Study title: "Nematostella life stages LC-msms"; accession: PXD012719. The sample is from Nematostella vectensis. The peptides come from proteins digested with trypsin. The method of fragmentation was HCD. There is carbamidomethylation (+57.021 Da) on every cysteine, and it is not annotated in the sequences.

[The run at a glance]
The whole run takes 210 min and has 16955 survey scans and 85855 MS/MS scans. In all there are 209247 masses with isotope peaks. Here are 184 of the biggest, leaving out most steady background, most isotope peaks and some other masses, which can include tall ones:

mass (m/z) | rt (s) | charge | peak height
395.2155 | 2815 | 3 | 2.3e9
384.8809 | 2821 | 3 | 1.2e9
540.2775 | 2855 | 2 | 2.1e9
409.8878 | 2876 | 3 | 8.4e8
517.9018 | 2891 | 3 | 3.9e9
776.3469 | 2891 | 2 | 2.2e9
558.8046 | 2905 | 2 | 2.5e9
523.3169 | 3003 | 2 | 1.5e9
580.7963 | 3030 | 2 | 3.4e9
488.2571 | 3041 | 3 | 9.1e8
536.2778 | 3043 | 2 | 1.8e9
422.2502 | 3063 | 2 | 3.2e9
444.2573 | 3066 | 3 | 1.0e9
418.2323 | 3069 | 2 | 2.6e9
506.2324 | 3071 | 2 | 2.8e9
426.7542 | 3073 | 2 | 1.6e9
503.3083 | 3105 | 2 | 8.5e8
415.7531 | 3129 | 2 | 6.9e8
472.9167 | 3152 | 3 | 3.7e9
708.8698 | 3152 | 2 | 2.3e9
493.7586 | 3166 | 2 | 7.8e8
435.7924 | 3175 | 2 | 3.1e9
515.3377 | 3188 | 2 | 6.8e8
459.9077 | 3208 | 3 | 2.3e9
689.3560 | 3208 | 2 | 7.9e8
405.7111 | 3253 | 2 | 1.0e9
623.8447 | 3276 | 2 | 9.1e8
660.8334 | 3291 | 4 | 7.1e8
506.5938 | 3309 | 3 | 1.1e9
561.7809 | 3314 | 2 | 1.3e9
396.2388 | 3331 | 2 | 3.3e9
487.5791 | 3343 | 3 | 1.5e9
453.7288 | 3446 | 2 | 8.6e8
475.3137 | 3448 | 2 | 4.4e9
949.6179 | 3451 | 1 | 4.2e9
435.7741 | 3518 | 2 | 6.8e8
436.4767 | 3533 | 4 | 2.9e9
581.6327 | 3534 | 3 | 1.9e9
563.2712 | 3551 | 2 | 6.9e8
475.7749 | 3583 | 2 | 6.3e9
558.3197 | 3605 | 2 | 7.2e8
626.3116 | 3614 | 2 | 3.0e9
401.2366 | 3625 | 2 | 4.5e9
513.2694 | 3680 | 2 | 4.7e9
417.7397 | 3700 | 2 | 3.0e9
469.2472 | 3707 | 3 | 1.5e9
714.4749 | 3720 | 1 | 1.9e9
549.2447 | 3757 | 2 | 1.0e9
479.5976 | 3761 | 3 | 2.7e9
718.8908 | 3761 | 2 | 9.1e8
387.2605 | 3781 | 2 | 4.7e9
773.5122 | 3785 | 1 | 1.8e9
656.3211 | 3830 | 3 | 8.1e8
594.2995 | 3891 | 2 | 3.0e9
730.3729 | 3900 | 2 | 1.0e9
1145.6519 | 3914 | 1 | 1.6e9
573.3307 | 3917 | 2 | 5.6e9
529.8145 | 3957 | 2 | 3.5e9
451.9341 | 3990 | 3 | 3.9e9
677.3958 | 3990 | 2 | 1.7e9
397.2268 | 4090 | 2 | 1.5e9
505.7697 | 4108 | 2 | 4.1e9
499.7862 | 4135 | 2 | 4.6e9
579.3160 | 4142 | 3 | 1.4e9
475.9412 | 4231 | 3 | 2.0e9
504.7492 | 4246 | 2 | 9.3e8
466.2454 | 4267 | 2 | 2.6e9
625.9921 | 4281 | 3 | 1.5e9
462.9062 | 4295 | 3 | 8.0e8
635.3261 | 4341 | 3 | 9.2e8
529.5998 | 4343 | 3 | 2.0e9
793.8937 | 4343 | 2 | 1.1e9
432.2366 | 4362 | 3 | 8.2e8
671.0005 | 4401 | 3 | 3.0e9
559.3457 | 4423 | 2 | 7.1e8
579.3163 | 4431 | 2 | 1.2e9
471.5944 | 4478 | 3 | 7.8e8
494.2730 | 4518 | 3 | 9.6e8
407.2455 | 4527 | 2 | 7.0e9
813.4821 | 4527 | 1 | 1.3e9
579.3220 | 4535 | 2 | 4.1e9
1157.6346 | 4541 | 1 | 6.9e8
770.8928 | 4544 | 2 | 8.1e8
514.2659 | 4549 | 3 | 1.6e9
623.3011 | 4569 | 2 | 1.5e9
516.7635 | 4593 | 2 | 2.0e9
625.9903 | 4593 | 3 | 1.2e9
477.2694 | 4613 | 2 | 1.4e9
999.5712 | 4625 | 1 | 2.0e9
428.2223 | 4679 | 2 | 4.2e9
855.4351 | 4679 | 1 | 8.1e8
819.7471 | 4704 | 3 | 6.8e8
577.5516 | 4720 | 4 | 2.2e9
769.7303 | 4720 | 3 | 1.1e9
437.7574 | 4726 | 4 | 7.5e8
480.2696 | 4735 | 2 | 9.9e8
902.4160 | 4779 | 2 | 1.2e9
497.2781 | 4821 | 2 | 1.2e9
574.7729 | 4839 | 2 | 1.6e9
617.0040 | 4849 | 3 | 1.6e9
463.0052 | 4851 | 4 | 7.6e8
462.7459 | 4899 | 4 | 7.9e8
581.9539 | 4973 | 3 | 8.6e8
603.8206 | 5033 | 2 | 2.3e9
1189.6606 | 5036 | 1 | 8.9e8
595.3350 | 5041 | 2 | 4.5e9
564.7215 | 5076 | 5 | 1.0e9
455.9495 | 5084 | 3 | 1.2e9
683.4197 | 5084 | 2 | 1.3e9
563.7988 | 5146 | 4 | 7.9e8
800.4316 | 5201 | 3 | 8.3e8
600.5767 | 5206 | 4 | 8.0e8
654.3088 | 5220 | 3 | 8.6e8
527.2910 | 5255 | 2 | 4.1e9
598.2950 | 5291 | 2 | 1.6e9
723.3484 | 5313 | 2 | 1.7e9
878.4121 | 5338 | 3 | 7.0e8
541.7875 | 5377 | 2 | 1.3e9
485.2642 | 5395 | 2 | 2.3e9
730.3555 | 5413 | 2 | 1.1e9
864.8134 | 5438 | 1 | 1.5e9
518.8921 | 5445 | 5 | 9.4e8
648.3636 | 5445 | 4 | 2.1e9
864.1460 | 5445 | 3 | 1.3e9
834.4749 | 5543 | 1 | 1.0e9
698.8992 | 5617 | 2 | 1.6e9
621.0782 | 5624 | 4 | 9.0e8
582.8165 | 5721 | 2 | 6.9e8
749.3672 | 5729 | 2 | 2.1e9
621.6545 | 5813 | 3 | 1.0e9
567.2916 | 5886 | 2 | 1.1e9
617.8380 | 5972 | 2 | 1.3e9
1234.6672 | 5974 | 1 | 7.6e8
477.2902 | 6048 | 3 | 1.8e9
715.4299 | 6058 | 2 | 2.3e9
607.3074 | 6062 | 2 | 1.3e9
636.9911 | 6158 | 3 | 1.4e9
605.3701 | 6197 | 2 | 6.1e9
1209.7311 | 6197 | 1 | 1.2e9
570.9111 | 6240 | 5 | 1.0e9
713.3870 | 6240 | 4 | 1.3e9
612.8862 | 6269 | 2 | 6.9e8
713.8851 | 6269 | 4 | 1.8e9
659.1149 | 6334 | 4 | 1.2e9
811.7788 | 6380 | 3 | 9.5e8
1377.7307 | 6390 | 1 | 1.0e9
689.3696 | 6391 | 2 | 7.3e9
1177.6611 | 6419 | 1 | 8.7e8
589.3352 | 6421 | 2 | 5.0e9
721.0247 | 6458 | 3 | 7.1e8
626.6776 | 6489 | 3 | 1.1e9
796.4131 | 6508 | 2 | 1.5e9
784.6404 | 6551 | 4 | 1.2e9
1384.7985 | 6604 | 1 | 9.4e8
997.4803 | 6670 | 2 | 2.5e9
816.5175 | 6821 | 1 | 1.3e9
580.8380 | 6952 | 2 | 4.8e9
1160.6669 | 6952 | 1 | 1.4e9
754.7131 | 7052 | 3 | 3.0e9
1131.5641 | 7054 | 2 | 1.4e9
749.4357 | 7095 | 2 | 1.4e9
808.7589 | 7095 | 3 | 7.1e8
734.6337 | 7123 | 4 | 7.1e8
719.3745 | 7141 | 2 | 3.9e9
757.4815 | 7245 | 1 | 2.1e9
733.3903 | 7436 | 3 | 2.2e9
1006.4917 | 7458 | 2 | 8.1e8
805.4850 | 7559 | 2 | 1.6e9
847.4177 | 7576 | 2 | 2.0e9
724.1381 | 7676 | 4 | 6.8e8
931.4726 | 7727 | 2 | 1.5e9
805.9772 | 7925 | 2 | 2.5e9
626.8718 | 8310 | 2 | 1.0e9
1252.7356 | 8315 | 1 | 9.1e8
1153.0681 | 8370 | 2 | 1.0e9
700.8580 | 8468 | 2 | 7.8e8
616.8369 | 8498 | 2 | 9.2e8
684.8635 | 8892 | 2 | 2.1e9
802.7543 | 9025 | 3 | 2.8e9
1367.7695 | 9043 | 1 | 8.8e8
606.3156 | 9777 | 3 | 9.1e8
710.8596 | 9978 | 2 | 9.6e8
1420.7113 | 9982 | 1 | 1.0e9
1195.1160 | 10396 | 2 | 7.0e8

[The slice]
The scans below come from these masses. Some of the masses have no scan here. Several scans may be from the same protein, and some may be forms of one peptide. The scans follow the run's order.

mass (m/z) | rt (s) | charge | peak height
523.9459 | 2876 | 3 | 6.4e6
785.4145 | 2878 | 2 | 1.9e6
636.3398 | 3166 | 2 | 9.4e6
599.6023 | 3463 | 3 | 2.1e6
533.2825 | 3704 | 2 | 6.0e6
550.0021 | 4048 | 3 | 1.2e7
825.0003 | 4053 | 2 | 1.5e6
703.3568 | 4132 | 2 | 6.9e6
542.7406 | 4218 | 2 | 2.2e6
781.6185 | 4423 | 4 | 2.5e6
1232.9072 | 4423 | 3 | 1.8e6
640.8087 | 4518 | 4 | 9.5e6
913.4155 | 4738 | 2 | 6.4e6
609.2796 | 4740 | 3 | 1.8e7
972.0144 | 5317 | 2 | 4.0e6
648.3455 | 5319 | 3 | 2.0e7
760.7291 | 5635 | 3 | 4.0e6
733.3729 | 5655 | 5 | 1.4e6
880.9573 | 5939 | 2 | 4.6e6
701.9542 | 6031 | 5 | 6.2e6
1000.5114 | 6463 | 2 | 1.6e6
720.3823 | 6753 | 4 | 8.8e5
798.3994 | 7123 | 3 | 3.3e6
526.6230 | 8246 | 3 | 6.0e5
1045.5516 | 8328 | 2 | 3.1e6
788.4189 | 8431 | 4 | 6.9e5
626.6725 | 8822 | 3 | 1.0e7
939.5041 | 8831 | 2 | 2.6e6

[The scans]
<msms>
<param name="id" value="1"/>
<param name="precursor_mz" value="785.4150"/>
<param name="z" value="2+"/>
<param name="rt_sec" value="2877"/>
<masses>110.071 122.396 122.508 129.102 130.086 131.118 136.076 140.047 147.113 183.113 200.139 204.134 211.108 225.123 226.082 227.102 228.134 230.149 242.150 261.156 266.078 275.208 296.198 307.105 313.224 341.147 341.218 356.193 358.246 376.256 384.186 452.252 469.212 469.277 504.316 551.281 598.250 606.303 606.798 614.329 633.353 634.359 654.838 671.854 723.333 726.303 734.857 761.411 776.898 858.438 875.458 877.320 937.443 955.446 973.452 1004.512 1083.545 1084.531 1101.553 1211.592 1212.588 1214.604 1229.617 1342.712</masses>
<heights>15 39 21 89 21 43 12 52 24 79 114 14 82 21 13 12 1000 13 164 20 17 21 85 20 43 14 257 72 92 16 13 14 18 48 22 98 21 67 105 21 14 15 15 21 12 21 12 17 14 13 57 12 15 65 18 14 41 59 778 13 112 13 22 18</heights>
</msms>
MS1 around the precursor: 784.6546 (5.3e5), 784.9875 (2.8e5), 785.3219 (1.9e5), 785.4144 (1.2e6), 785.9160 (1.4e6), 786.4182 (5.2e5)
Call: LNIQPENQEQTKK
How sure: secure, 99%
Annotation: b2 (228.13); y9 (1101.55); b3 (341.22); IQ internal (242.15); a2 (200.14); y10-NH3 (1212.59); y10-NH3 2+ (606.80); y9 2+ (551.28); y3-H2O (358.25); y1-H2O (129.10); b2-NH3 (211.11); NIQ internal (356.19); y10-H2O 2+ (606.30); y9-NH3 (1084.53); y7 (875.46); b4 (469.28); a3 (313.22); y9-H2O (1083.55); y1 (147.11); y10 (1229.62); y4 (504.32); PENQE internal (598.25); y11 2+ (671.85); PENQEQ internal (726.30); y2 (275.21); y1-NH3 (130.09); y6 (761.41); y3 (376.26); b4-NH3 (452.25); y5 (633.35); precursor-NH3 2+ (776.90); PEN internal (341.15); y7-NH3 (858.44); y10-H2O (1211.59); TK internal (230.15); PE internal (227.10)

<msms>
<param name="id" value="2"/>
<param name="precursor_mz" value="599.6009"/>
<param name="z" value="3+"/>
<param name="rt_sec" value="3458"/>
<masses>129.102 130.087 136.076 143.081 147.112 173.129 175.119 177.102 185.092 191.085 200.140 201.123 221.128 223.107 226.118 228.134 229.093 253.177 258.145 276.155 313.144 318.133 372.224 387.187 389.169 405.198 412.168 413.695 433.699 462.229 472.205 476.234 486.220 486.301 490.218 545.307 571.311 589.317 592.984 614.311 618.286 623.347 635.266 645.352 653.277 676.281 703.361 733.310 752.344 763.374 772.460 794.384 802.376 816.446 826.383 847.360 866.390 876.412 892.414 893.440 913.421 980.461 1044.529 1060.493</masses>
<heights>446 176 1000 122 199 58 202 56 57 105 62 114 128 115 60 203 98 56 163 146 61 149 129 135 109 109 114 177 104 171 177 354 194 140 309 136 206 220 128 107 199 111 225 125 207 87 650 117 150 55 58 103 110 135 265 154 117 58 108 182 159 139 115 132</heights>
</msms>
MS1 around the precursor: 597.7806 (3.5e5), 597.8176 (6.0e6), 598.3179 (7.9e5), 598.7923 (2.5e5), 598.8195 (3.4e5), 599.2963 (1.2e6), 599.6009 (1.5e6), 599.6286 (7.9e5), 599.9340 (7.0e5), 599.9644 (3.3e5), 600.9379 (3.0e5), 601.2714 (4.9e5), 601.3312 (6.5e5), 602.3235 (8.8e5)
Call: NKLEEMGFNDGDANNK via the M+1 peak
How sure: probable, 90%
Annotation: y1-H2O (129.10); y1 (147.11); y6 (618.29); y1-NH3 (130.09); y8 (847.36); y7 (733.31); b7 (802.38); b5 (614.31); b2-NH3 (226.12)

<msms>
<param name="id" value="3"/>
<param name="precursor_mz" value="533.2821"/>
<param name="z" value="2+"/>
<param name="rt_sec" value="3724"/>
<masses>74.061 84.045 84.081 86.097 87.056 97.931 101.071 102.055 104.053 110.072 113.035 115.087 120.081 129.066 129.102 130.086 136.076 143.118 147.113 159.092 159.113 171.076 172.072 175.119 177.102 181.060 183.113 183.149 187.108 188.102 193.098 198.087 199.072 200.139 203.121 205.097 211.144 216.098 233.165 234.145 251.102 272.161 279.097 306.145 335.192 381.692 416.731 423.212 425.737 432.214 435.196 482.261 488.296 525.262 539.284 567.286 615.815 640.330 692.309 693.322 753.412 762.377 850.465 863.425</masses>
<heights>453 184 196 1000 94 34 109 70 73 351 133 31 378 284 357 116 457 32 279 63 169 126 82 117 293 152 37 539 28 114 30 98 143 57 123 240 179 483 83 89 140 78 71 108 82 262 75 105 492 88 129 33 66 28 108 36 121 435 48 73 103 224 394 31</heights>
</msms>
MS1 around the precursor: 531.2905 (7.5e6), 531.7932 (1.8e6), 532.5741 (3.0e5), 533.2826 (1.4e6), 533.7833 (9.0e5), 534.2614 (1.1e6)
Call: TNPITGFTSK
How sure: secure, 99%
Annotation: imm. L/I (86.10); PI-CO internal (183.15); y8 2+ (425.74); b2 (216.10); a1 (74.06); y6 (640.33); y8 (850.47); imm. F (120.08); y1-H2O (129.10); GF-CO internal (177.10); y1 (147.11); GF internal (205.10); imm. K-NH3 (84.08); PI internal (211.14); b2-NH3 (199.07); y1-NH3 (130.09); a2 (188.10); TGF internal (306.15); y5 (539.28); y7 (753.41); b2-H2O (198.09); imm. N (87.06); y2 (234.15); y3 (335.19); ITG internal (272.16); y8-H2O 2+ (416.73); y4 (482.26)

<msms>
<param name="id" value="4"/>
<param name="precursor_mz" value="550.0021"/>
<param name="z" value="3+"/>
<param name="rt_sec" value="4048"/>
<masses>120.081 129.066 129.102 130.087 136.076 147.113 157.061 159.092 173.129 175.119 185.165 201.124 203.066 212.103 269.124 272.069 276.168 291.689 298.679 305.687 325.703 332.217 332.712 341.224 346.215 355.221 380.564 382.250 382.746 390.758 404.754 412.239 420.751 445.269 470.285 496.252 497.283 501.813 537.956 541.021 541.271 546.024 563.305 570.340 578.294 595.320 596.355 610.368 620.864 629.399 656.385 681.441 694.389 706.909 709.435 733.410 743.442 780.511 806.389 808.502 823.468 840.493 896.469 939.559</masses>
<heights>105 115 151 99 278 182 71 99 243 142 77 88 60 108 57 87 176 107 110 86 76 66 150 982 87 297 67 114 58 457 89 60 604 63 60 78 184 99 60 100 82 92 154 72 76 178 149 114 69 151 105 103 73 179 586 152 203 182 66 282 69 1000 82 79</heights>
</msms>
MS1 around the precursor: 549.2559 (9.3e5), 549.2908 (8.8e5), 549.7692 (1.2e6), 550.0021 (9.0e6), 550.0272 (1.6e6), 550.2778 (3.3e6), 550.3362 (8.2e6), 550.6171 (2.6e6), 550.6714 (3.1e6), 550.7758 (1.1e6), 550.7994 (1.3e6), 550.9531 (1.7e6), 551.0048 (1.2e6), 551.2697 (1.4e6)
Call: RKPDLVVPNGLNVVK
How sure: secure, 99%
Annotation: y8 (840.49); y8 2+ (420.75); b6 (709.44); b6 2+ (355.22); b7 (808.50); y3 2+ (173.13); y7 (743.44); b4 (497.28); a7 (780.51); y1 (147.11); PNGLNV internal (595.32); y6 (629.40); y1-H2O (129.10); b5 (610.37); PN internal (212.10); a6 (681.44); y1-NH3 (130.09); b7 2+ (404.75); b6-H2O 2+ (346.22); b5 2+ (305.69); y9 (939.56); PNGLN internal (496.25); y8-NH3 (823.47); y9 2+ (470.29); y8-NH3 2+ (412.24); PNG internal (269.12)

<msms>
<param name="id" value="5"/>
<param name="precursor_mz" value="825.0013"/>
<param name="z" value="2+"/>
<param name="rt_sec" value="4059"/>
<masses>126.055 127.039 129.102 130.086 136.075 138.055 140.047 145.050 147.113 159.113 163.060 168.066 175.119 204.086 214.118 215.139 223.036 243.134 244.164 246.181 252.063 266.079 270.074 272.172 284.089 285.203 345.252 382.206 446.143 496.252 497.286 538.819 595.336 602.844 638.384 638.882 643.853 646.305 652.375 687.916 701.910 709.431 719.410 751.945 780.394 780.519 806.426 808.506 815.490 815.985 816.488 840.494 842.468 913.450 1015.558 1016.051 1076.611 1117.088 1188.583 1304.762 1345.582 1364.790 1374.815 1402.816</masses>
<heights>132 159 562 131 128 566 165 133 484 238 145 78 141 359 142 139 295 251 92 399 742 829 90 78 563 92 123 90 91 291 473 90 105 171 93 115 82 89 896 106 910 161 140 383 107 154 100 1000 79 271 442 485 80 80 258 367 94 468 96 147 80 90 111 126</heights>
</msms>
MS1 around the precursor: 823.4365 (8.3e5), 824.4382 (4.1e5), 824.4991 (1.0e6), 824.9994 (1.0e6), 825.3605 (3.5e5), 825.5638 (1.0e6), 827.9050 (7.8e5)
Call: RKPDLVVPNGLNVVK via the M+1 peak
How sure: secure, 99%
Annotation: b7 (808.51); b13 2+ (701.91); b12 2+ (652.38); y1-H2O (129.10); y8 (840.49); y1 (147.11); b4 (497.29); precursor-NH3 2+ iso1 (816.49); y2 (246.18); PNGLN internal (496.25); precursor-NH3 2+ (815.99); b6 (709.43); y1-NH3 (130.09); b13 (1402.82); y3 (345.25); a13 (1374.82); b10 (1076.61); b2 (285.20); b10 2+ (538.82); PNGL internal (382.21); b12-NH3 2+ (643.85); precursor-H2O 2+ (815.49)

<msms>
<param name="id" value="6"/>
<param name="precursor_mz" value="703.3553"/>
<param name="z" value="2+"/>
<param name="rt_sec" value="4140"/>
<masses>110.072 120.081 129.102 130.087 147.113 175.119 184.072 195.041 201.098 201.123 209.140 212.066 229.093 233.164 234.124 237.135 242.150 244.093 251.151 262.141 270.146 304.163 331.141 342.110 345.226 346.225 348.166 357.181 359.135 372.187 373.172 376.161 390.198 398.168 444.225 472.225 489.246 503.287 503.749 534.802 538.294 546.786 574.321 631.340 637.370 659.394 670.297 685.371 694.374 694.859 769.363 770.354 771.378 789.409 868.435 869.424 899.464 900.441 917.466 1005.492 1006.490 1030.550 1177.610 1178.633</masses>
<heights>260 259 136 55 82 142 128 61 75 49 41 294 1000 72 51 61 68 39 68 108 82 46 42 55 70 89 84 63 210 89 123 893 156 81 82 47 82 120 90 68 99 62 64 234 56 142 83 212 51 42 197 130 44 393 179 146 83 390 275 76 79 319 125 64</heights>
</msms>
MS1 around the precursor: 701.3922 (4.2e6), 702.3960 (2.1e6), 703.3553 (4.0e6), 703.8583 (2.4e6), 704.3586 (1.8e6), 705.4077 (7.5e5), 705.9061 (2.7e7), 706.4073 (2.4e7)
Call: NNFIQSAGAIQDK
How sure: secure, 99%
Annotation: b2 (229.09); b3 (376.16); y8 (789.41); y9-NH3 (900.44); y10 (1030.55); b2-NH3 (212.07); y9 (917.47); imm. F (120.08); y6 (631.34); b3-NH3 (359.14); y3 (390.20); y1-H2O (129.10); y11 (1177.61); y3-NH3 (373.17); y4 (503.29); y2 (262.14); y3-H2O (372.19); a3 (348.17); y9-H2O (899.46); b4 (489.25); y1 (147.11); a2 (201.10); IQ internal (242.15); y5 (574.32); y1-NH3 (130.09); b4-NH3 (472.23); QD internal (244.09)

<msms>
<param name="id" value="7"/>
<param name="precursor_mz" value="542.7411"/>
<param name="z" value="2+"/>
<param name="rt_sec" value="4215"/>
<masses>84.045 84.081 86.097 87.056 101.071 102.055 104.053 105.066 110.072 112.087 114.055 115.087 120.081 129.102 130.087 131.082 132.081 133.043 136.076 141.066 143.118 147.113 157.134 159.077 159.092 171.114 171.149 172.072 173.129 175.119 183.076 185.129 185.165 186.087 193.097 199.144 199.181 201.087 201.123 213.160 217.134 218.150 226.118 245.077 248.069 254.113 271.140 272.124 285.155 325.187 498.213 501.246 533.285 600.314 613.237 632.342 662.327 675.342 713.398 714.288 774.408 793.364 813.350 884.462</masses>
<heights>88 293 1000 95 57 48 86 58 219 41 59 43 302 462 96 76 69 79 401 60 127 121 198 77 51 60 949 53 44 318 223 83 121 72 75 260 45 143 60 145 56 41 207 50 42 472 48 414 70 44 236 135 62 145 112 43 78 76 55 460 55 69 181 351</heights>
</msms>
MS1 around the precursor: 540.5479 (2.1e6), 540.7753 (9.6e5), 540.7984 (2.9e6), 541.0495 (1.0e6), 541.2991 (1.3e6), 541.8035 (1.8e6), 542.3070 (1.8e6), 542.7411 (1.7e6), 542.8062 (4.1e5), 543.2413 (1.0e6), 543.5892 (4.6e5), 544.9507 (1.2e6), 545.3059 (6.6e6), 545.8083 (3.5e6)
Call: (ac)-ASAVTDYCR
How sure: secure, 99%
Annotation: b3-H2O (254.11); y5 (714.29); b3 (272.12); imm. Y (136.08); y1 (175.12); y3 (498.21); b2-H2O (183.08); y6 (813.35); b2 (201.09); y4 (613.24); imm. C(cam) (133.04); b1 (114.06); imm. R-NH3 (112.09)

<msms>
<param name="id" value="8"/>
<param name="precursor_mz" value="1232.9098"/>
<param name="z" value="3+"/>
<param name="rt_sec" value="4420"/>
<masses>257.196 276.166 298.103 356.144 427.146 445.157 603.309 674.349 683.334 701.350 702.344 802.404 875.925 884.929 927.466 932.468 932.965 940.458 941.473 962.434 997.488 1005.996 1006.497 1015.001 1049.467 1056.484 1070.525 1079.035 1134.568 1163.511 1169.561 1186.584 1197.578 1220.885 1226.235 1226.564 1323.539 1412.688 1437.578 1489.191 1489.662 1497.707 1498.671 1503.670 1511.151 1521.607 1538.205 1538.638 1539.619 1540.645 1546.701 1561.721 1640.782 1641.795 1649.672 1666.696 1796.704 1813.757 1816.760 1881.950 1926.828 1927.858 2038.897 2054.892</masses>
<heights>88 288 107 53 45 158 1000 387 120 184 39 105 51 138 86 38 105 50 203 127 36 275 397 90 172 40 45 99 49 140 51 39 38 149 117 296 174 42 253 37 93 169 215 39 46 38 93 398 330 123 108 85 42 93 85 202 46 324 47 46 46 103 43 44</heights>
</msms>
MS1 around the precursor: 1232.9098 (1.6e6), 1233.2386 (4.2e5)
Call: EADEKKPEELKDEVQIFQTNCNSCQAPTETR via the M+2 peak
How sure: secure, 99%
Annotation: y5 (603.31); y13 (1538.64); b17-NH3 2+ (1006.50); y6 (674.35); y15 (1813.76); precursor-NH3 3+ (1226.56); y2 (276.17); b17-H2O 2+ (1006.00); y12 (1437.58); b16 2+ (941.47); y14 (1666.70); b6 (701.35); y11 (1323.54); y9 (1049.47); b4 (445.16); y10 (1163.51); b15 2+ (884.93); y8 (962.43); b6-H2O (683.33); precursor-H2O 3+ (1226.24); b26 2+ (1546.70); b3-H2O (298.10); y7 (802.40); b16-NH3 2+ (932.97); b18 2+ (1079.04); b26-NH3 2+ (1538.21); b14 iso1 (1641.80); b17 2+ (1015.00); KK internal (257.20); y14-NH3 (1649.67); y26 2+ (1561.72); PEE internal (356.14); b15-H2O 2+ (875.93); b10 (1169.56); y16 (1926.83); y15-NH3 (1796.70); b16 (1881.95); b18-NH3 2+ (1070.53); b4-H2O (427.15); y17 (2054.89); b14 (1640.78); b12 (1412.69); b9 (1056.48); b20 2+ (1186.58); y13-NH3 (1521.61); b16-H2O 2+ (932.47)

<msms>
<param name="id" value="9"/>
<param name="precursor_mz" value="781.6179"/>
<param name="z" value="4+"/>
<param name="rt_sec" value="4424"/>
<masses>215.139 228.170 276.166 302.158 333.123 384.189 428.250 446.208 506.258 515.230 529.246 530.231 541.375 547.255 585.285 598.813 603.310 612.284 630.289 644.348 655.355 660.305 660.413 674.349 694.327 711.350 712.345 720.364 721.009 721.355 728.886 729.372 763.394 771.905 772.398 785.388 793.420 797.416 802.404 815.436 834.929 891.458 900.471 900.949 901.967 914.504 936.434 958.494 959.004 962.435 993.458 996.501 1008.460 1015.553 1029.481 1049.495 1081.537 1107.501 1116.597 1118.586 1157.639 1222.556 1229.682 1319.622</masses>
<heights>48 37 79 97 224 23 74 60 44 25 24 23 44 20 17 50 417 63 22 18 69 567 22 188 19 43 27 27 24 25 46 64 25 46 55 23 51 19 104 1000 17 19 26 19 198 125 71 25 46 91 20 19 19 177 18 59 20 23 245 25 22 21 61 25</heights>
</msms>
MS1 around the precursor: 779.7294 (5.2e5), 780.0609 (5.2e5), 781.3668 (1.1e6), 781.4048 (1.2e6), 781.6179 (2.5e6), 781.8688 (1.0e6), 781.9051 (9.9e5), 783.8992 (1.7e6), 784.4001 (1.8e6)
Call: KPEELKDEVQIFQTNCNSCQAPTETR via the M+1 peak
How sure: favoured, 75%
Next best: KPEELKDEVQIFQ(deam)TNCNSCQAPTETR (outside chance, 5%)
Either deamidation, or the instrument picked a heavier isotope.
Annotation (first sequence): y5 (603.31); y6 (674.35); y7 (802.40); y5 2+ (302.16); y8 (962.44); y2 (276.17); b11 2+ (655.36); b10 2+ (598.81); b12 2+ (728.89); y4 (506.26); b12-NH3 2+ (720.36); b15 2+ (900.47); b18 3+ (721.01); y7-NH3 (785.39); b15-H2O 2+ (891.46); b14-NH3 2+ (834.93)

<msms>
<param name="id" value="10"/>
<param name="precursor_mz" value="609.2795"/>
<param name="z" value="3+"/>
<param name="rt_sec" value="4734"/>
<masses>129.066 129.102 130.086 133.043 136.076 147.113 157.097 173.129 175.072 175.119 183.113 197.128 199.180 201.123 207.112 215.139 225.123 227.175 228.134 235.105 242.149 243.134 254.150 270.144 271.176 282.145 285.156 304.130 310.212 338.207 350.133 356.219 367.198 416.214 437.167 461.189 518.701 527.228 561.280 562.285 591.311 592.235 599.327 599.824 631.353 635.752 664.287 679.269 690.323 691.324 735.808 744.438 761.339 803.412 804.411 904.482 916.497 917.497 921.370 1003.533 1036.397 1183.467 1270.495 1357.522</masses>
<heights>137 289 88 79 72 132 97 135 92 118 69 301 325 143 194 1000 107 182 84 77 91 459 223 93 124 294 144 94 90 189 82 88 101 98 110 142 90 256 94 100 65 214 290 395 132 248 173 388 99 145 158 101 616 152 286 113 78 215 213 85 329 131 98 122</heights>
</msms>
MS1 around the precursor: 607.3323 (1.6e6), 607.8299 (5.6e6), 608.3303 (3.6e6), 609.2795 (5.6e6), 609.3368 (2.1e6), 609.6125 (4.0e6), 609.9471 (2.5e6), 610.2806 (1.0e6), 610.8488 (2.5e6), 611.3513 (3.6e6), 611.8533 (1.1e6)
Call: EIILSSFDCPHCGYK
How sure: secure, 99%
Annotation: a2 (215.14); y6 (761.34); b2 (243.13); y11 2+ (679.27); y8 (1036.40); II-CO internal (199.18); y1-H2O (129.10); y4 (527.23); y10 2+ (635.75); y9 2+ (592.24); y7 (921.37); b3-H2O (338.21); II internal (227.18); y5 (664.29); y12 2+ (735.81); LS internal (201.12); y7 2+ (461.19); LS-CO internal (173.13); y1 (147.11); y9 (1183.47); y11 (1357.52); SSFD internal (437.17); b2-H2O (225.12); y3 (367.20); y10 (1270.50); SS internal (175.07); y8 2+ (518.70); b3 (356.22); y1-NH3 (130.09); SFD internal (350.13); imm. C(cam) (133.04); imm. Y (136.08); LS-H2O internal (183.11)

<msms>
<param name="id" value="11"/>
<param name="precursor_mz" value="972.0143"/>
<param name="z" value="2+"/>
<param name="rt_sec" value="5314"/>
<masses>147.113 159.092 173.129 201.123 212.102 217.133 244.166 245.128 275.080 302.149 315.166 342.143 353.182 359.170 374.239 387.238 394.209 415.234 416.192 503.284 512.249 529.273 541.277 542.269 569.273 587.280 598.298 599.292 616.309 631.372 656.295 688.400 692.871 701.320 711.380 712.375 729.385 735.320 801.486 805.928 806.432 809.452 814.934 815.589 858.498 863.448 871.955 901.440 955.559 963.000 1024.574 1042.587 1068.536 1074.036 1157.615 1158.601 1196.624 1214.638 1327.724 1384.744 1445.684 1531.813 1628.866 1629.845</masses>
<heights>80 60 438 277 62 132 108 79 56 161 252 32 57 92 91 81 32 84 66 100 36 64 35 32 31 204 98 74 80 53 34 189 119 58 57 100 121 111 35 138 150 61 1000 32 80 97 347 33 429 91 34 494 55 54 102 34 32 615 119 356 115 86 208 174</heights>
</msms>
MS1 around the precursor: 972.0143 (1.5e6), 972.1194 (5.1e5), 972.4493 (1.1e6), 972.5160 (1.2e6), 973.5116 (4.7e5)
Call: SINPFGLGDSPGLGKENLK
How sure: secure, 99%
Annotation: y16 2+ (814.93); y12 (1214.64); y10 (1042.59); a2 (173.13); y9 (955.56); y14 (1384.74); y17 2+ (871.96); b2 (201.12); b3 (315.17); y16 (1628.87); PFGLGD internal (587.28); y6 (688.40); PFG internal (302.15); y16-H2O 2+ iso1 (806.43); y16-H2O 2+ (805.93); PF-CO internal (217.13); b7 (729.39); y14 2+ (692.87); y13 (1327.72); y11 (1157.62); y4 (503.28); b6-H2O (598.30); y17-NH3 2+ (863.45); NPF internal (359.17); y3 (374.24); precursor-H2O 2+ (963.00); y15 (1531.81); PFGL internal (415.23); b6 (616.31); y1 (147.11); y8 (858.50); PF internal (245.13); NPFG internal (416.19); NP internal (212.10); b7-H2O (711.38); y5 (631.37); b5-H2O (541.28); y7 (801.49); y10-H2O (1024.57); b9 (901.44); b4-H2O (394.21); y12-H2O (1196.62)

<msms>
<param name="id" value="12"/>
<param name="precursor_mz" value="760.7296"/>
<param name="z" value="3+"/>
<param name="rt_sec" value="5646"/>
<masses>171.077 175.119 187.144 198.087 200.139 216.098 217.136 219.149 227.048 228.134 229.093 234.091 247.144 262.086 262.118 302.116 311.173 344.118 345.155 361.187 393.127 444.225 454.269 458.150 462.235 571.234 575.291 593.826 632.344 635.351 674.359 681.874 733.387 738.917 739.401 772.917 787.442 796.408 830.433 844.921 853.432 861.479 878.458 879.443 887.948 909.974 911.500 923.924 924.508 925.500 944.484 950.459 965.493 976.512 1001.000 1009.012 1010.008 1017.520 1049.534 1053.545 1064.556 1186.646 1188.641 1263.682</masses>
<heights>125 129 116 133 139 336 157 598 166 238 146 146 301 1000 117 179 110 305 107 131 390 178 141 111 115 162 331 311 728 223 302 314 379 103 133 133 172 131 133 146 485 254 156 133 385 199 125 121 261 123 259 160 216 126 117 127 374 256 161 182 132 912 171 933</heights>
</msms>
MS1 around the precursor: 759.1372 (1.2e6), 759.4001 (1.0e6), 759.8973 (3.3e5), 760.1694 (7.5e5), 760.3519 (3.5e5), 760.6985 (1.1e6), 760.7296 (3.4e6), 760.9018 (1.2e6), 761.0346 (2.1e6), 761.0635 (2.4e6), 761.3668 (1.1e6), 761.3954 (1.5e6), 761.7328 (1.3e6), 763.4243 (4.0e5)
Call: VFNTINNDVPLEHLVSQGQR
How sure: secure, 99%
Annotation: y11 (1263.68); y11 2+ (632.34); a2 (219.15); y15 2+ (853.43); NT internal (216.10); y5 (575.29); y12 2+ (681.87); NND internal (344.12); y6 (674.36); b2 (247.14); y8 (924.51); IN internal (228.13); y16 2+ (909.97); y9 (1053.55); b4-H2O (444.23); y7 (787.44); NN internal (229.09); IN-CO internal (200.14); NT-H2O internal (198.09); y14 2+ (796.41); b3 (361.19); y1 (175.12); y18-NH3 2+ (1009.01); FN internal (262.12); b4 (462.24)

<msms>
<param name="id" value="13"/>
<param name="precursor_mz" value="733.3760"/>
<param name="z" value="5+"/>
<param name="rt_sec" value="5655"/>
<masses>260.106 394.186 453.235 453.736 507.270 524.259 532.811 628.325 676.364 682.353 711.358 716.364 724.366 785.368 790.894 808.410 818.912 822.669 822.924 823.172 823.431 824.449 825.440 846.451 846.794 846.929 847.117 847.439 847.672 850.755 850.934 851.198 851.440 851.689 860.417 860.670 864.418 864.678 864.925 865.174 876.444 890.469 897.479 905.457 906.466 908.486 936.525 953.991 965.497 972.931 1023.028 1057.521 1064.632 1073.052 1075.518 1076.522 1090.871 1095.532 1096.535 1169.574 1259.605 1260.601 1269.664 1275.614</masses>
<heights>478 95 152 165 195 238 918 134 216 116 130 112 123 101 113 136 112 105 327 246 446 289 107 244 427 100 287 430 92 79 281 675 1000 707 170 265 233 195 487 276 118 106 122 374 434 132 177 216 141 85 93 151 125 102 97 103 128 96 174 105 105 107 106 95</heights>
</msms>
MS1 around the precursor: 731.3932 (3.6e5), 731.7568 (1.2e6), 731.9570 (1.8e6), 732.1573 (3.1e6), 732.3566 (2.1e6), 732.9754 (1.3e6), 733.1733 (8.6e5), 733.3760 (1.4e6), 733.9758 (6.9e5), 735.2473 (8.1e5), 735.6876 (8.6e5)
Call: CVLGAQHPEMPPVVTHNVLNDATDPILCHIRR via the M+3 peak
How sure: probable, 90%
Annotation: y8 2+ (532.81); b2 (260.11); y14 2+ (847.44); y22 3+ (846.45); y16 2+ (953.99); y11 2+ (676.36); y29 3+ (1096.54); y25 3+ (965.50); y8 (1064.63); y5-NH3 (724.37); y13 2+ (790.89); y18 2+ (1073.05); GAQH internal (394.19)

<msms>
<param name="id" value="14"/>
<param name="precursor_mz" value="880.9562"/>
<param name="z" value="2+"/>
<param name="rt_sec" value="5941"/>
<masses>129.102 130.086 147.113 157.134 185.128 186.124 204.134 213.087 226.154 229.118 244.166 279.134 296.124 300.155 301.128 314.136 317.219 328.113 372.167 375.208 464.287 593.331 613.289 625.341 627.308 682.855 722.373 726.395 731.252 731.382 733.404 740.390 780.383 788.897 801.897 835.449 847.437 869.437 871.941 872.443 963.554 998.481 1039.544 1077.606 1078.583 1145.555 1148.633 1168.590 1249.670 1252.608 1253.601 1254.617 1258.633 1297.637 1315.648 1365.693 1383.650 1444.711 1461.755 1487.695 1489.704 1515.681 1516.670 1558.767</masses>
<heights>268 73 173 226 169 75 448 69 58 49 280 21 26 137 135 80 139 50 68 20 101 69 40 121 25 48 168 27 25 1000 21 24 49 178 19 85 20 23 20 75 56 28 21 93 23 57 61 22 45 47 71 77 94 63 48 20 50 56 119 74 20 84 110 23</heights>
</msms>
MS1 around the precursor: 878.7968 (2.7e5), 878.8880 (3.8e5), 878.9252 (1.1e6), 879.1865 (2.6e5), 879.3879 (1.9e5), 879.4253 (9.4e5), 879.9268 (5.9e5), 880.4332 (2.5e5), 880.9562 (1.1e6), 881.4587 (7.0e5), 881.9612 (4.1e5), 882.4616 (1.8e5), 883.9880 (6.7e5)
Call: ALDPDTANKIEEFIGK
How sure: secure, 99%
Annotation: y13 2+ (731.38); y2 (204.13); y1-H2O (129.10); a2 (157.13); y14 2+ (788.90); y1 (147.11); b2 (185.13); y6 (722.37); y3 (317.22); b3 (300.16); y11 2+ (625.34); y13 (1461.76); y4 (464.29); y9 (1077.61); y7 (835.45); PDT internal (314.14); y2-H2O (186.12); precursor-NH3 2+ (872.44); y1-NH3 (130.09); DP internal (213.09); y5 (593.33); b12 (1297.64); y10 (1148.63); y8 (963.55); b13 (1444.71); DPD internal (328.11); LD internal (229.12); y14-NH3 2+ (780.38); y12 2+ (682.86); y11 (1249.67); b6 (613.29); PDT-H2O internal (296.12); PDTANK internal (627.31); y14-H2O (1558.77); b11 (1168.59); b10 (1039.54); precursor-H2O 2+ (871.94)

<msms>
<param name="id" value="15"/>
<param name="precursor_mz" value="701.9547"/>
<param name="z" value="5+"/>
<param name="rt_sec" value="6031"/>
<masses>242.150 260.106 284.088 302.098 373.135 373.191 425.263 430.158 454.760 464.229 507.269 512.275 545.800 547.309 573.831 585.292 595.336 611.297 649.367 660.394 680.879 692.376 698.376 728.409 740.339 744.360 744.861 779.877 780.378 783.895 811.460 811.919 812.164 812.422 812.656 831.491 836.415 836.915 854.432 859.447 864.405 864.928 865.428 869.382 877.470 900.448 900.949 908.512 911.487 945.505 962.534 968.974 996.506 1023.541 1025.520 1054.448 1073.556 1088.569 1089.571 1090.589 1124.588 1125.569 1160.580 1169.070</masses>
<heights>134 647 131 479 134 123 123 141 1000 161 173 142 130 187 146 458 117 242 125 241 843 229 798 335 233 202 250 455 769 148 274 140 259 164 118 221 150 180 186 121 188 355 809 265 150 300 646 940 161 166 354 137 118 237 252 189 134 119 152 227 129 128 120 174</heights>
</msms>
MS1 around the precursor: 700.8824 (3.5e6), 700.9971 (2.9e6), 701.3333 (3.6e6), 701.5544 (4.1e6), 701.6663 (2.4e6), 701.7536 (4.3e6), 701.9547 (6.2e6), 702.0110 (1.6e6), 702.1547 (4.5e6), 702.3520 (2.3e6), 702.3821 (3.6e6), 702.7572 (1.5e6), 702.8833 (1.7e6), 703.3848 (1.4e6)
Call: CVLGAQHPEMPPVVTHNVLNDATDPILCHIR via the M+2 peak
How sure: probable, 85%
Annotation: y7 2+ (454.76); y7 (908.51); y5 (698.38); b2 (260.11); y4 (585.29); y6 (811.46); y27 3+ (1025.52); b6-H2O (611.30); y8 (1023.54); y8 2+ (512.28); LGA internal (242.15); y9 (1124.59); y3 (425.26); b3 (373.19)

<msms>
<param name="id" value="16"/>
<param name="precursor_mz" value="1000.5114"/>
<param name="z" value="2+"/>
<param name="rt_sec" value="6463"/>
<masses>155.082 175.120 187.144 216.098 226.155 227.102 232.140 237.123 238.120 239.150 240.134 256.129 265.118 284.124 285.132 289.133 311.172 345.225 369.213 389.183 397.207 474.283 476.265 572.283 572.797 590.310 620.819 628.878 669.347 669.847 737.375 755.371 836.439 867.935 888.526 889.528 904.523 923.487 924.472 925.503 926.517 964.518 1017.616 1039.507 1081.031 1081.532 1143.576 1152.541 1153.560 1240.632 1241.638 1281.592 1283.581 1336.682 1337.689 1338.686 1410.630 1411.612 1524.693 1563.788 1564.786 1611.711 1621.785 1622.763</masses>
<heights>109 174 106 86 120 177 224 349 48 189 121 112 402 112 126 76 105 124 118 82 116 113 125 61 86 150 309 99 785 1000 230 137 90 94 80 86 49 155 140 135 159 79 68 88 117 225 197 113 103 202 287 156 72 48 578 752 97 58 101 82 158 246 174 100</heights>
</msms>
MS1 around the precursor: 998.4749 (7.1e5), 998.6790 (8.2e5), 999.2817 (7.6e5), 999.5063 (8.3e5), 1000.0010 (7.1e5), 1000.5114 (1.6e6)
Call: TYIGPEPPPTLNEDWIR via the M+2 peak
How sure: probable, 90%
Annotation: y11 2+ iso1 (669.85); y11 2+ (669.35); y11 iso1 (1338.69); y11 (1337.69); b2 (265.12); a2 (237.12); y10 2+ (620.82); y10 iso1 (1241.64); y10 (1240.63); y9 (1143.58); y1 (175.12); y13 iso1 (1564.79); IGPE internal (397.21); y3 (474.28); GPE internal (284.12); y13 (1563.79)

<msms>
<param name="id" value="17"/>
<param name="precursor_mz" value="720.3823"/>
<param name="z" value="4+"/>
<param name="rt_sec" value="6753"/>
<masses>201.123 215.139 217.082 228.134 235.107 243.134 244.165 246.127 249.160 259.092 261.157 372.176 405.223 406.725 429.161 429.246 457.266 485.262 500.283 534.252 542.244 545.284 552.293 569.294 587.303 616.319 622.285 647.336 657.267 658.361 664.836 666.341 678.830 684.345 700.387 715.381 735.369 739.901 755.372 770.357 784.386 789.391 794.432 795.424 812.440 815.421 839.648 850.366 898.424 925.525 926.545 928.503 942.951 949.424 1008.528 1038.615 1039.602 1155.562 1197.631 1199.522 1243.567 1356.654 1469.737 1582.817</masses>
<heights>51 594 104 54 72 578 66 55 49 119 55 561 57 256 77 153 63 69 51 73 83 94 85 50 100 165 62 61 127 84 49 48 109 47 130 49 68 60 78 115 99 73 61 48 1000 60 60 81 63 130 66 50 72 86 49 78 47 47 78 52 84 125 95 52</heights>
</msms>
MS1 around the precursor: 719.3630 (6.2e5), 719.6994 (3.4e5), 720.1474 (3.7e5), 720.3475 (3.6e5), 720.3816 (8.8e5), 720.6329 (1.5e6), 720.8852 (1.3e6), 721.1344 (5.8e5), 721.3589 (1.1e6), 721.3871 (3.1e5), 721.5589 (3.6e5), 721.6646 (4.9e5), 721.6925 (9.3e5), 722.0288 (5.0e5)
Call: IEEIPSDEIDLKTDEILIPVAHFNK
How sure: probable, 90%
Annotation: y7 (812.44); a2 (215.14); b2 (243.13); b3 (372.18); y7 2+ (406.73); y5 (616.32); y8 (925.53); EE internal (259.09); TD internal (217.08); y4 (545.28); PVAHF internal (552.29); PSDEI internal (542.24); y21 2+ (1197.63); y9 (1038.62); PSDE internal (429.16); b4 (485.26); a4 (457.27); y13-H2O 2+ (739.90); PVAH internal (405.22); y2 (261.16); y6 (715.38); y7-NH3 (795.42)
Probably mixed in: AVTDSINTLLNACMSAAPGQK (3+, m/z 721.36): y4 (429.25); y5 (500.28); b6 (587.30); y8 (789.39); y9 (949.42)

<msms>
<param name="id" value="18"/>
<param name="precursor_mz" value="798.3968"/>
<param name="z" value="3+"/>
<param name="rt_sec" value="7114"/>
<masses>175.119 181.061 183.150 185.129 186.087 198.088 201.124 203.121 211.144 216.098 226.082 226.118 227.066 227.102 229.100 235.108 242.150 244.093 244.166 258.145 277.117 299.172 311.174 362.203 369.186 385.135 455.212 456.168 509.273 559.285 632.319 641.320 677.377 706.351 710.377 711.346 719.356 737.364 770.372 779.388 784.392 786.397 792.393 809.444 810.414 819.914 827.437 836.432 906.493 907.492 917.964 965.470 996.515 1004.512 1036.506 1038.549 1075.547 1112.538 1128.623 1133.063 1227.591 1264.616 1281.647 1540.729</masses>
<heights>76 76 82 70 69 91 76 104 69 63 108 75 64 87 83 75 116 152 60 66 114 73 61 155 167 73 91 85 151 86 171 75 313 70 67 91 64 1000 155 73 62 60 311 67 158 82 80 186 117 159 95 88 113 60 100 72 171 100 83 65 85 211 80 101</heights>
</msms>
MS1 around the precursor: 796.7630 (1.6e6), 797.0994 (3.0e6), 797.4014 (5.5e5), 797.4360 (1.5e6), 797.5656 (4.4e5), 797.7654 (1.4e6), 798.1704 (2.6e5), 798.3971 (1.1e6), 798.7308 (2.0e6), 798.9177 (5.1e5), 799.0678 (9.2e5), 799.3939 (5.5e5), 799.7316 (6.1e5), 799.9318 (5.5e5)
Call: QDSAAVRVPELDFEVPMFSQK
How sure: secure, 99%
Annotation: y6 (737.36); precursor-H2O 3+ (792.39); b12-NH3 (1264.62); y7 (836.43); b12-H2O 2+ (632.32); y19 2+ (1075.55); y6 2+ (369.19); b8-NH3 (810.41); b14-H2O 2+ (770.37); y3 (362.20); b2 (244.09); y4 (509.27); AAV internal (242.15); FE internal (277.12); y17 2+ (996.52); b2-H2O (226.08); b14-NH3 (1540.73); y9 (1112.54); b10-NH3 (1036.51); PELD internal (455.21); b7-NH3 (711.35); y8 (965.47); PE internal (227.10); b5-NH3 (456.17); PM internal (229.10); b15-H2O 2+ (819.91); b8 (827.44); b12 (1281.65); FS internal (235.11); b12 2+ (641.32); b14 2+ (779.39); b4-NH3 (385.14); b13-NH3 2+ (706.35); y2-NH3 (258.15); y20 2+ (1133.06); b2-NH3 (227.07); y6-H2O (719.36); a2 (216.10)

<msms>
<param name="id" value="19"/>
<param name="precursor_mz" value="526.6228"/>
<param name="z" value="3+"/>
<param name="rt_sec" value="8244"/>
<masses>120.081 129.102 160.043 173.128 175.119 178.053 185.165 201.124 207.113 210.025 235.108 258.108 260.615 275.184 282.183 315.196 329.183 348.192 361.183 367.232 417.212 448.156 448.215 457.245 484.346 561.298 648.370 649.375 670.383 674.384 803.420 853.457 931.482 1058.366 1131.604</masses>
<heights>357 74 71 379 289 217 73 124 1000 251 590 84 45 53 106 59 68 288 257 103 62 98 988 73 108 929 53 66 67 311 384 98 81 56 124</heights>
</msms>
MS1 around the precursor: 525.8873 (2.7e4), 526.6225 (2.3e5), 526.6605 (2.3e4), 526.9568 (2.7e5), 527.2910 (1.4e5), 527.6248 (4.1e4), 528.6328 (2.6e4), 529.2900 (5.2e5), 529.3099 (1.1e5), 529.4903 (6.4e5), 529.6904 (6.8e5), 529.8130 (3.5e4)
Call: SFLVSLQEIISGER
How sure: secure, 99%
Annotation: a2 (207.11); y4 (448.22); y5 (561.30); b2 (235.11); y7 (803.42); SL-CO internal (173.13); imm. F (120.08); y6 (674.38); y1 (175.12); b3 (348.19); y3 (361.18); y10 (1131.60); SL internal (201.12); QE internal (258.11); y8 (931.48); y8-H2O 2+ (457.25); y6-NH3 2+ (329.18)

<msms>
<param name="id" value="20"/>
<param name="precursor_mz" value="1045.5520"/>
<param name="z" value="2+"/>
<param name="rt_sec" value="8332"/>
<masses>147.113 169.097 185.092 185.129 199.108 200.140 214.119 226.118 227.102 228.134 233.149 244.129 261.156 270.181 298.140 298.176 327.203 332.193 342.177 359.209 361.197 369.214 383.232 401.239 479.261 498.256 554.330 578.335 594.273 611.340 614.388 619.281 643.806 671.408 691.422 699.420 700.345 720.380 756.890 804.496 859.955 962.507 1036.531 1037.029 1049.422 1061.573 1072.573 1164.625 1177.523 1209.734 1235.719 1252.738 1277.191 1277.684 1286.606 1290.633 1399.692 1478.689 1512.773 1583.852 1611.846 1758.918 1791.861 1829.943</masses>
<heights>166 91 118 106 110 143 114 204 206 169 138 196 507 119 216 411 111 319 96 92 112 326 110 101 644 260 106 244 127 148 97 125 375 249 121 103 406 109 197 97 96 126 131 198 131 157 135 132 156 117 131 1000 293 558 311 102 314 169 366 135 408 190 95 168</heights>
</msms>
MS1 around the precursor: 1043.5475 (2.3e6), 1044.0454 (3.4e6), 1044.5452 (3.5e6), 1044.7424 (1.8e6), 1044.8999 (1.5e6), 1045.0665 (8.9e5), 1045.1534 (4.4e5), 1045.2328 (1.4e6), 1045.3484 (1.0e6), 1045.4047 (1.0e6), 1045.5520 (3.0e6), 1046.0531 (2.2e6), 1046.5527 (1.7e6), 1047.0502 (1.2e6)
Call: MLNEDELRDAVLLVFANK
How sure: probable, 90%
Annotation: y4 (479.26); y2 (261.16); b14 (1611.85); b12 2+ (700.35); b11 2+ (643.81); b13 (1512.77); y3 (332.19); b12 (1399.69); b11 (1286.61); y5 (578.34); precursor-NH3 2+ (1037.03); b13 2+ (756.89); y2-NH3 (244.13); b15 (1758.92); LN internal (228.13); b16 (1829.94); y1 (147.11); LN-CO internal (200.14); a14 (1583.85); b10 2+ (594.27); y7 (804.50)

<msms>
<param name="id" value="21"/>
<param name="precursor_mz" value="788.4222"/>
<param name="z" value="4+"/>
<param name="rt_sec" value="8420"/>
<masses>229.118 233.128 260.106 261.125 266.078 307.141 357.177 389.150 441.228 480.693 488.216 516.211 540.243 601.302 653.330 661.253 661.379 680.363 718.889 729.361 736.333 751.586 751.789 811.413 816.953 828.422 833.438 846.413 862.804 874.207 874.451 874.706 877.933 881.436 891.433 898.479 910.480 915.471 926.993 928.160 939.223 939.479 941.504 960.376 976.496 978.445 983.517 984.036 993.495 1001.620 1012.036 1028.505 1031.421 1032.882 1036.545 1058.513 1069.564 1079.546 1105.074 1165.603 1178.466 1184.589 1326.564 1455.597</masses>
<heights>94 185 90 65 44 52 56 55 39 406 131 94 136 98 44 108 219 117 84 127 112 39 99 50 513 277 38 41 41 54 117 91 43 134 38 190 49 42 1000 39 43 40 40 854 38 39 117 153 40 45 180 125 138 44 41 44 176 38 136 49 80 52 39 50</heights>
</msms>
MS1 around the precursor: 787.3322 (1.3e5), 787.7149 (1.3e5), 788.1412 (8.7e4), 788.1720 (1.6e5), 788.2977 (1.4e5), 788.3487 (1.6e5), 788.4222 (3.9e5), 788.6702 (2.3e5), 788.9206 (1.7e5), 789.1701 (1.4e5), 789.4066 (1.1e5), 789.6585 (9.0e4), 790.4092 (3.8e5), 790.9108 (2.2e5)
Call: MQEVLQVLADGIGYPVDQIRPWPLQQR via the M+1 peak
How sure: secure, 99%
Annotation: y15 2+ (926.99); y13 2+ (816.95); b7 (828.42); y10 2+ (661.38); y14 2+ (898.48); YP-CO internal (233.13); y17 2+ (1012.04); y18 2+ (1069.56); y19 2+ (1105.07); b4 (488.22); b6 (729.36); b5 (601.30); EV internal (229.12); b2 (260.11); y11 2+ (718.89); YP internal (261.13); QEV internal (357.18); b3 (389.15); b11 (1184.59); b7-NH3 (811.41); b8 (941.50)

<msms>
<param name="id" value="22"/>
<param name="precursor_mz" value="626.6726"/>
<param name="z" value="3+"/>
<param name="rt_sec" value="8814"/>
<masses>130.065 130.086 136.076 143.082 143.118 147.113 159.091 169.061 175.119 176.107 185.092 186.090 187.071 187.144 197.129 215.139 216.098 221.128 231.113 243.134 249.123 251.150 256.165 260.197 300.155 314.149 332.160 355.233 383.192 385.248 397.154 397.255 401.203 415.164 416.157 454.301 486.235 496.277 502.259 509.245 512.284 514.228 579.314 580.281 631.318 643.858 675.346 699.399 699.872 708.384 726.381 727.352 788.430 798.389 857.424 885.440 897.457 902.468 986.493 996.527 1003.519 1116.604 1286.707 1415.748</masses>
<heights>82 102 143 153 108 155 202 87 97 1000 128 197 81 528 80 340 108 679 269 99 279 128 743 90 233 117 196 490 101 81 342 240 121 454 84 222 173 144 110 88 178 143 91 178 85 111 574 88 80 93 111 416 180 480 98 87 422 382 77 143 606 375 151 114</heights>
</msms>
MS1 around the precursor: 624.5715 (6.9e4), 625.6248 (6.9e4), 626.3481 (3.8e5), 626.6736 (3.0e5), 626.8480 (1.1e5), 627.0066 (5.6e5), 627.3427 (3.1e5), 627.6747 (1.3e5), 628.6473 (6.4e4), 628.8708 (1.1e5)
Call: FTTLEGLLTNIYDHLK
How sure: secure, 99%
Annotation: a2 (221.13); y8 (1003.52); y5 (675.35); y7 (902.47); y9 (1116.60); b2 (249.12); b2-H2O (231.11); y3 (397.26); LEG internal (300.16); b3-H2O (332.16); y6 (788.43); y4 (512.28); y1 (147.11); y11 (1286.71); imm. Y (136.08); TLEG internal (401.20); y12 (1415.75); y11 2+ (643.86); y8 2+ (502.26); y1-NH3 (130.09); y12 2+ (708.38); y2 (260.20); y7-NH3 (885.44); YDH internal (416.16); y12-NH3 2+ (699.87); y8-NH3 (986.49)

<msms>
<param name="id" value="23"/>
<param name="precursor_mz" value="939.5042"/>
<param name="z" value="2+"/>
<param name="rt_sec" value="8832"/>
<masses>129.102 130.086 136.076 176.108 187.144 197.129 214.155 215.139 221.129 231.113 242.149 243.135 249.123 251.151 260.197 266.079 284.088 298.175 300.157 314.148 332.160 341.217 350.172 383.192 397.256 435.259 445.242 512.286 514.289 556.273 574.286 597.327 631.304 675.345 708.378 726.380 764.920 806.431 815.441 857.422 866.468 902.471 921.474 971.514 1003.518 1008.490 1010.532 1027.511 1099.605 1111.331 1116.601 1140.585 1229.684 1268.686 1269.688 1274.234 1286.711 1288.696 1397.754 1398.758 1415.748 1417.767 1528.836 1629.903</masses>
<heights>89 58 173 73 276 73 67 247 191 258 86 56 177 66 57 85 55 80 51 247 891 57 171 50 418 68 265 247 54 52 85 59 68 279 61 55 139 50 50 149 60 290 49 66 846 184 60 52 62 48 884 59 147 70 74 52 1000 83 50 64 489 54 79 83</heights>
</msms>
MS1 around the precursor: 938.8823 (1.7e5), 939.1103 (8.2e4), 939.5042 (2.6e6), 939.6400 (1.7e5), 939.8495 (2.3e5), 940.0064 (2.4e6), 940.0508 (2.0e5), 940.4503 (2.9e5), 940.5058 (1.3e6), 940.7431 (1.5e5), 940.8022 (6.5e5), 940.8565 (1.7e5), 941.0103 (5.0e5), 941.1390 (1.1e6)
Same neutral mass as scan 22, at another charge and at about the same time. Shared peaks include scan 22's y4, y5, y7, y8, y9, y11, y12 and y12 2+.
Call: FTTLEGLLTNIYDHLK
How sure: secure, 99%
Annotation: y11 (1286.71); b3-H2O (332.16); y9 (1116.60); y8 (1003.52); y12 (1415.75); y3 (397.26); y7 (902.47); y5 (675.35); TL-CO internal (187.14); b4-H2O (445.24); b2-H2O (231.11); TL internal (215.14); y4 (512.29); a2 (221.13); b2 (249.12); imm. Y (136.08); b3 (350.17); y10 (1229.68); y13 2+ (764.92); y1-H2O (129.10); b5-H2O (574.29); y13 (1528.84); y11-NH3 (1269.69); TL-H2O internal (197.13); y11-H2O (1268.69); b6-H2O (631.30); HL internal (251.15); y12-H2O iso1 (1398.76); y12 2+ (708.38); y1-NH3 (130.09); y2 (260.20); LE internal (243.14); LEG internal (300.16); y14 2+ (815.44); y14-H2O 2+ (806.43); y12-H2O (1397.75)

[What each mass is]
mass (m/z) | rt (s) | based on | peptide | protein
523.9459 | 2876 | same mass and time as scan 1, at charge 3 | LNIQPENQEQTKK | Zinc finger ZPR1-type domain-containing protein (A7S6J5)
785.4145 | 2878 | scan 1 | LNIQPENQEQTKK | Zinc finger ZPR1-type domain-containing protein (A7S6J5)
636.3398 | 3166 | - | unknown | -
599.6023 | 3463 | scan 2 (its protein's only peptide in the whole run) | NKLEEMGFNDGDANNK via the M+1 peak | Septin (A7SE59) (rests on one peptide)
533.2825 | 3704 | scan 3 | TNPITGFTSK | Cytochrome c oxidase subunit 4 (A7RRF4)
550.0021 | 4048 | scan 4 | RKPDLVVPNGLNVVK | Glycogen [starch] synthase (A7RZD4)
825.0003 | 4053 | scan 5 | RKPDLVVPNGLNVVK via the M+1 peak | Glycogen [starch] synthase (A7RZD4)
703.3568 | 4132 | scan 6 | NNFIQSAGAIQDK | Zinc finger ZPR1-type domain-containing protein (A7S6J5)
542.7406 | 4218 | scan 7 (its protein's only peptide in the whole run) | (ac)-ASAVTDYCR | Septin (A7SE59) (rests on one peptide)
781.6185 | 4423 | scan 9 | KPEELKDEVQIFQTNCNSCQAPTETR via the M+1 peak (uncertain) | Zinc finger ZPR1-type domain-containing protein (A7S6J5)
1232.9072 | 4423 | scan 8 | EADEKKPEELKDEVQIFQTNCNSCQAPTETR via the M+2 peak | Zinc finger ZPR1-type domain-containing protein (A7S6J5)
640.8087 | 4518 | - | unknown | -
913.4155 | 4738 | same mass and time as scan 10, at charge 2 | EIILSSFDCPHCGYK | Zinc finger ZPR1-type domain-containing protein (A7S6J5)
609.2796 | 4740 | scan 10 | EIILSSFDCPHCGYK | Zinc finger ZPR1-type domain-containing protein (A7S6J5)
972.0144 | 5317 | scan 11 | SINPFGLGDSPGLGKENLK | Zinc finger ZPR1-type domain-containing protein (A7S6J5)
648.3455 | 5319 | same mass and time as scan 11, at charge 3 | SINPFGLGDSPGLGKENLK | Zinc finger ZPR1-type domain-containing protein (A7S6J5)
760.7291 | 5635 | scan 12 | VFNTINNDVPLEHLVSQGQR | Ubiquitin carboxyl-terminal hydrolase 7 (A7SNG8)
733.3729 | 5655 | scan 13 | CVLGAQHPEMPPVVTHNVLNDATDPILCHIRR via the M+3 peak | Glycogen [starch] synthase (A7RZD4)
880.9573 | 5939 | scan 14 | ALDPDTANKIEEFIGK | Zinc finger ZPR1-type domain-containing protein (A7S6J5)
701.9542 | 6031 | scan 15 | CVLGAQHPEMPPVVTHNVLNDATDPILCHIR via the M+2 peak | Glycogen [starch] synthase (A7RZD4)
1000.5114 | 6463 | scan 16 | TYIGPEPPPTLNEDWIR via the M+2 peak | Cytochrome c oxidase subunit 4 (A7RRF4)
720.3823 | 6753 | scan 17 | IEEIPSDEIDLKTDEILIPVAHFNK | Ubiquitin carboxyl-terminal hydrolase 7 (A7SNG8)
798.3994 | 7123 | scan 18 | QDSAAVRVPELDFEVPMFSQK | Zinc finger ZPR1-type domain-containing protein (A7S6J5)
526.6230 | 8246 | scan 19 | SFLVSLQEIISGER | Zinc finger ZPR1-type domain-containing protein (A7S6J5)
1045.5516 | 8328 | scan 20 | MLNEDELRDAVLLVFANK | ADP-ribosylation factor (A7S214)
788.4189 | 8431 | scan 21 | MQEVLQVLADGIGYPVDQIRPWPLQQR via the M+1 peak | Ubiquitin carboxyl-terminal hydrolase 7 (A7SNG8)
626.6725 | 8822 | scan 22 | FTTLEGLLTNIYDHLK | Zinc finger ZPR1-type domain-containing protein (A7S6J5)
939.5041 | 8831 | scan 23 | FTTLEGLLTNIYDHLK | Zinc finger ZPR1-type domain-containing protein (A7S6J5)

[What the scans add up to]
- Scans 1, 6, 8, 9, 10, 11, 14, 18, 19, 22 and 23: 10 peptides of Zinc finger ZPR1-type domain-containing protein (NEMVEDRAFT_v1g186301, A7S6J5). These scans cover residues 49-76, 97-117, 143-158, 209-252 and 334-382 of its 442 residues.
- Scans 2 and 7: 2 peptides of Septin (NEMVEDRAFT_v1g169560, A7SE59). These scans cover residues 2-10 and 303-318 of its 368 residues.
- Scans 3 and 16: 2 peptides of Cytochrome c oxidase subunit 4 (NEMVEDRAFT_v1g240152, A7RRF4). These scans cover residues 102-118 and 129-138 of its 141 residues.
- Scans 4, 5, 13 and 15: 3 peptides of Glycogen [starch] synthase (NEMVEDRAFT_v1g164483, A7RZD4). These scans cover residues 262-276 and 421-452 of its 660 residues.
- Scans 12, 17 and 21: 3 peptides of Ubiquitin carboxyl-terminal hydrolase 7 (NEMVEDRAFT_v1g172482, A7SNG8). These scans cover residues 584-610, 927-946 and 950-974 of its 1082 residues.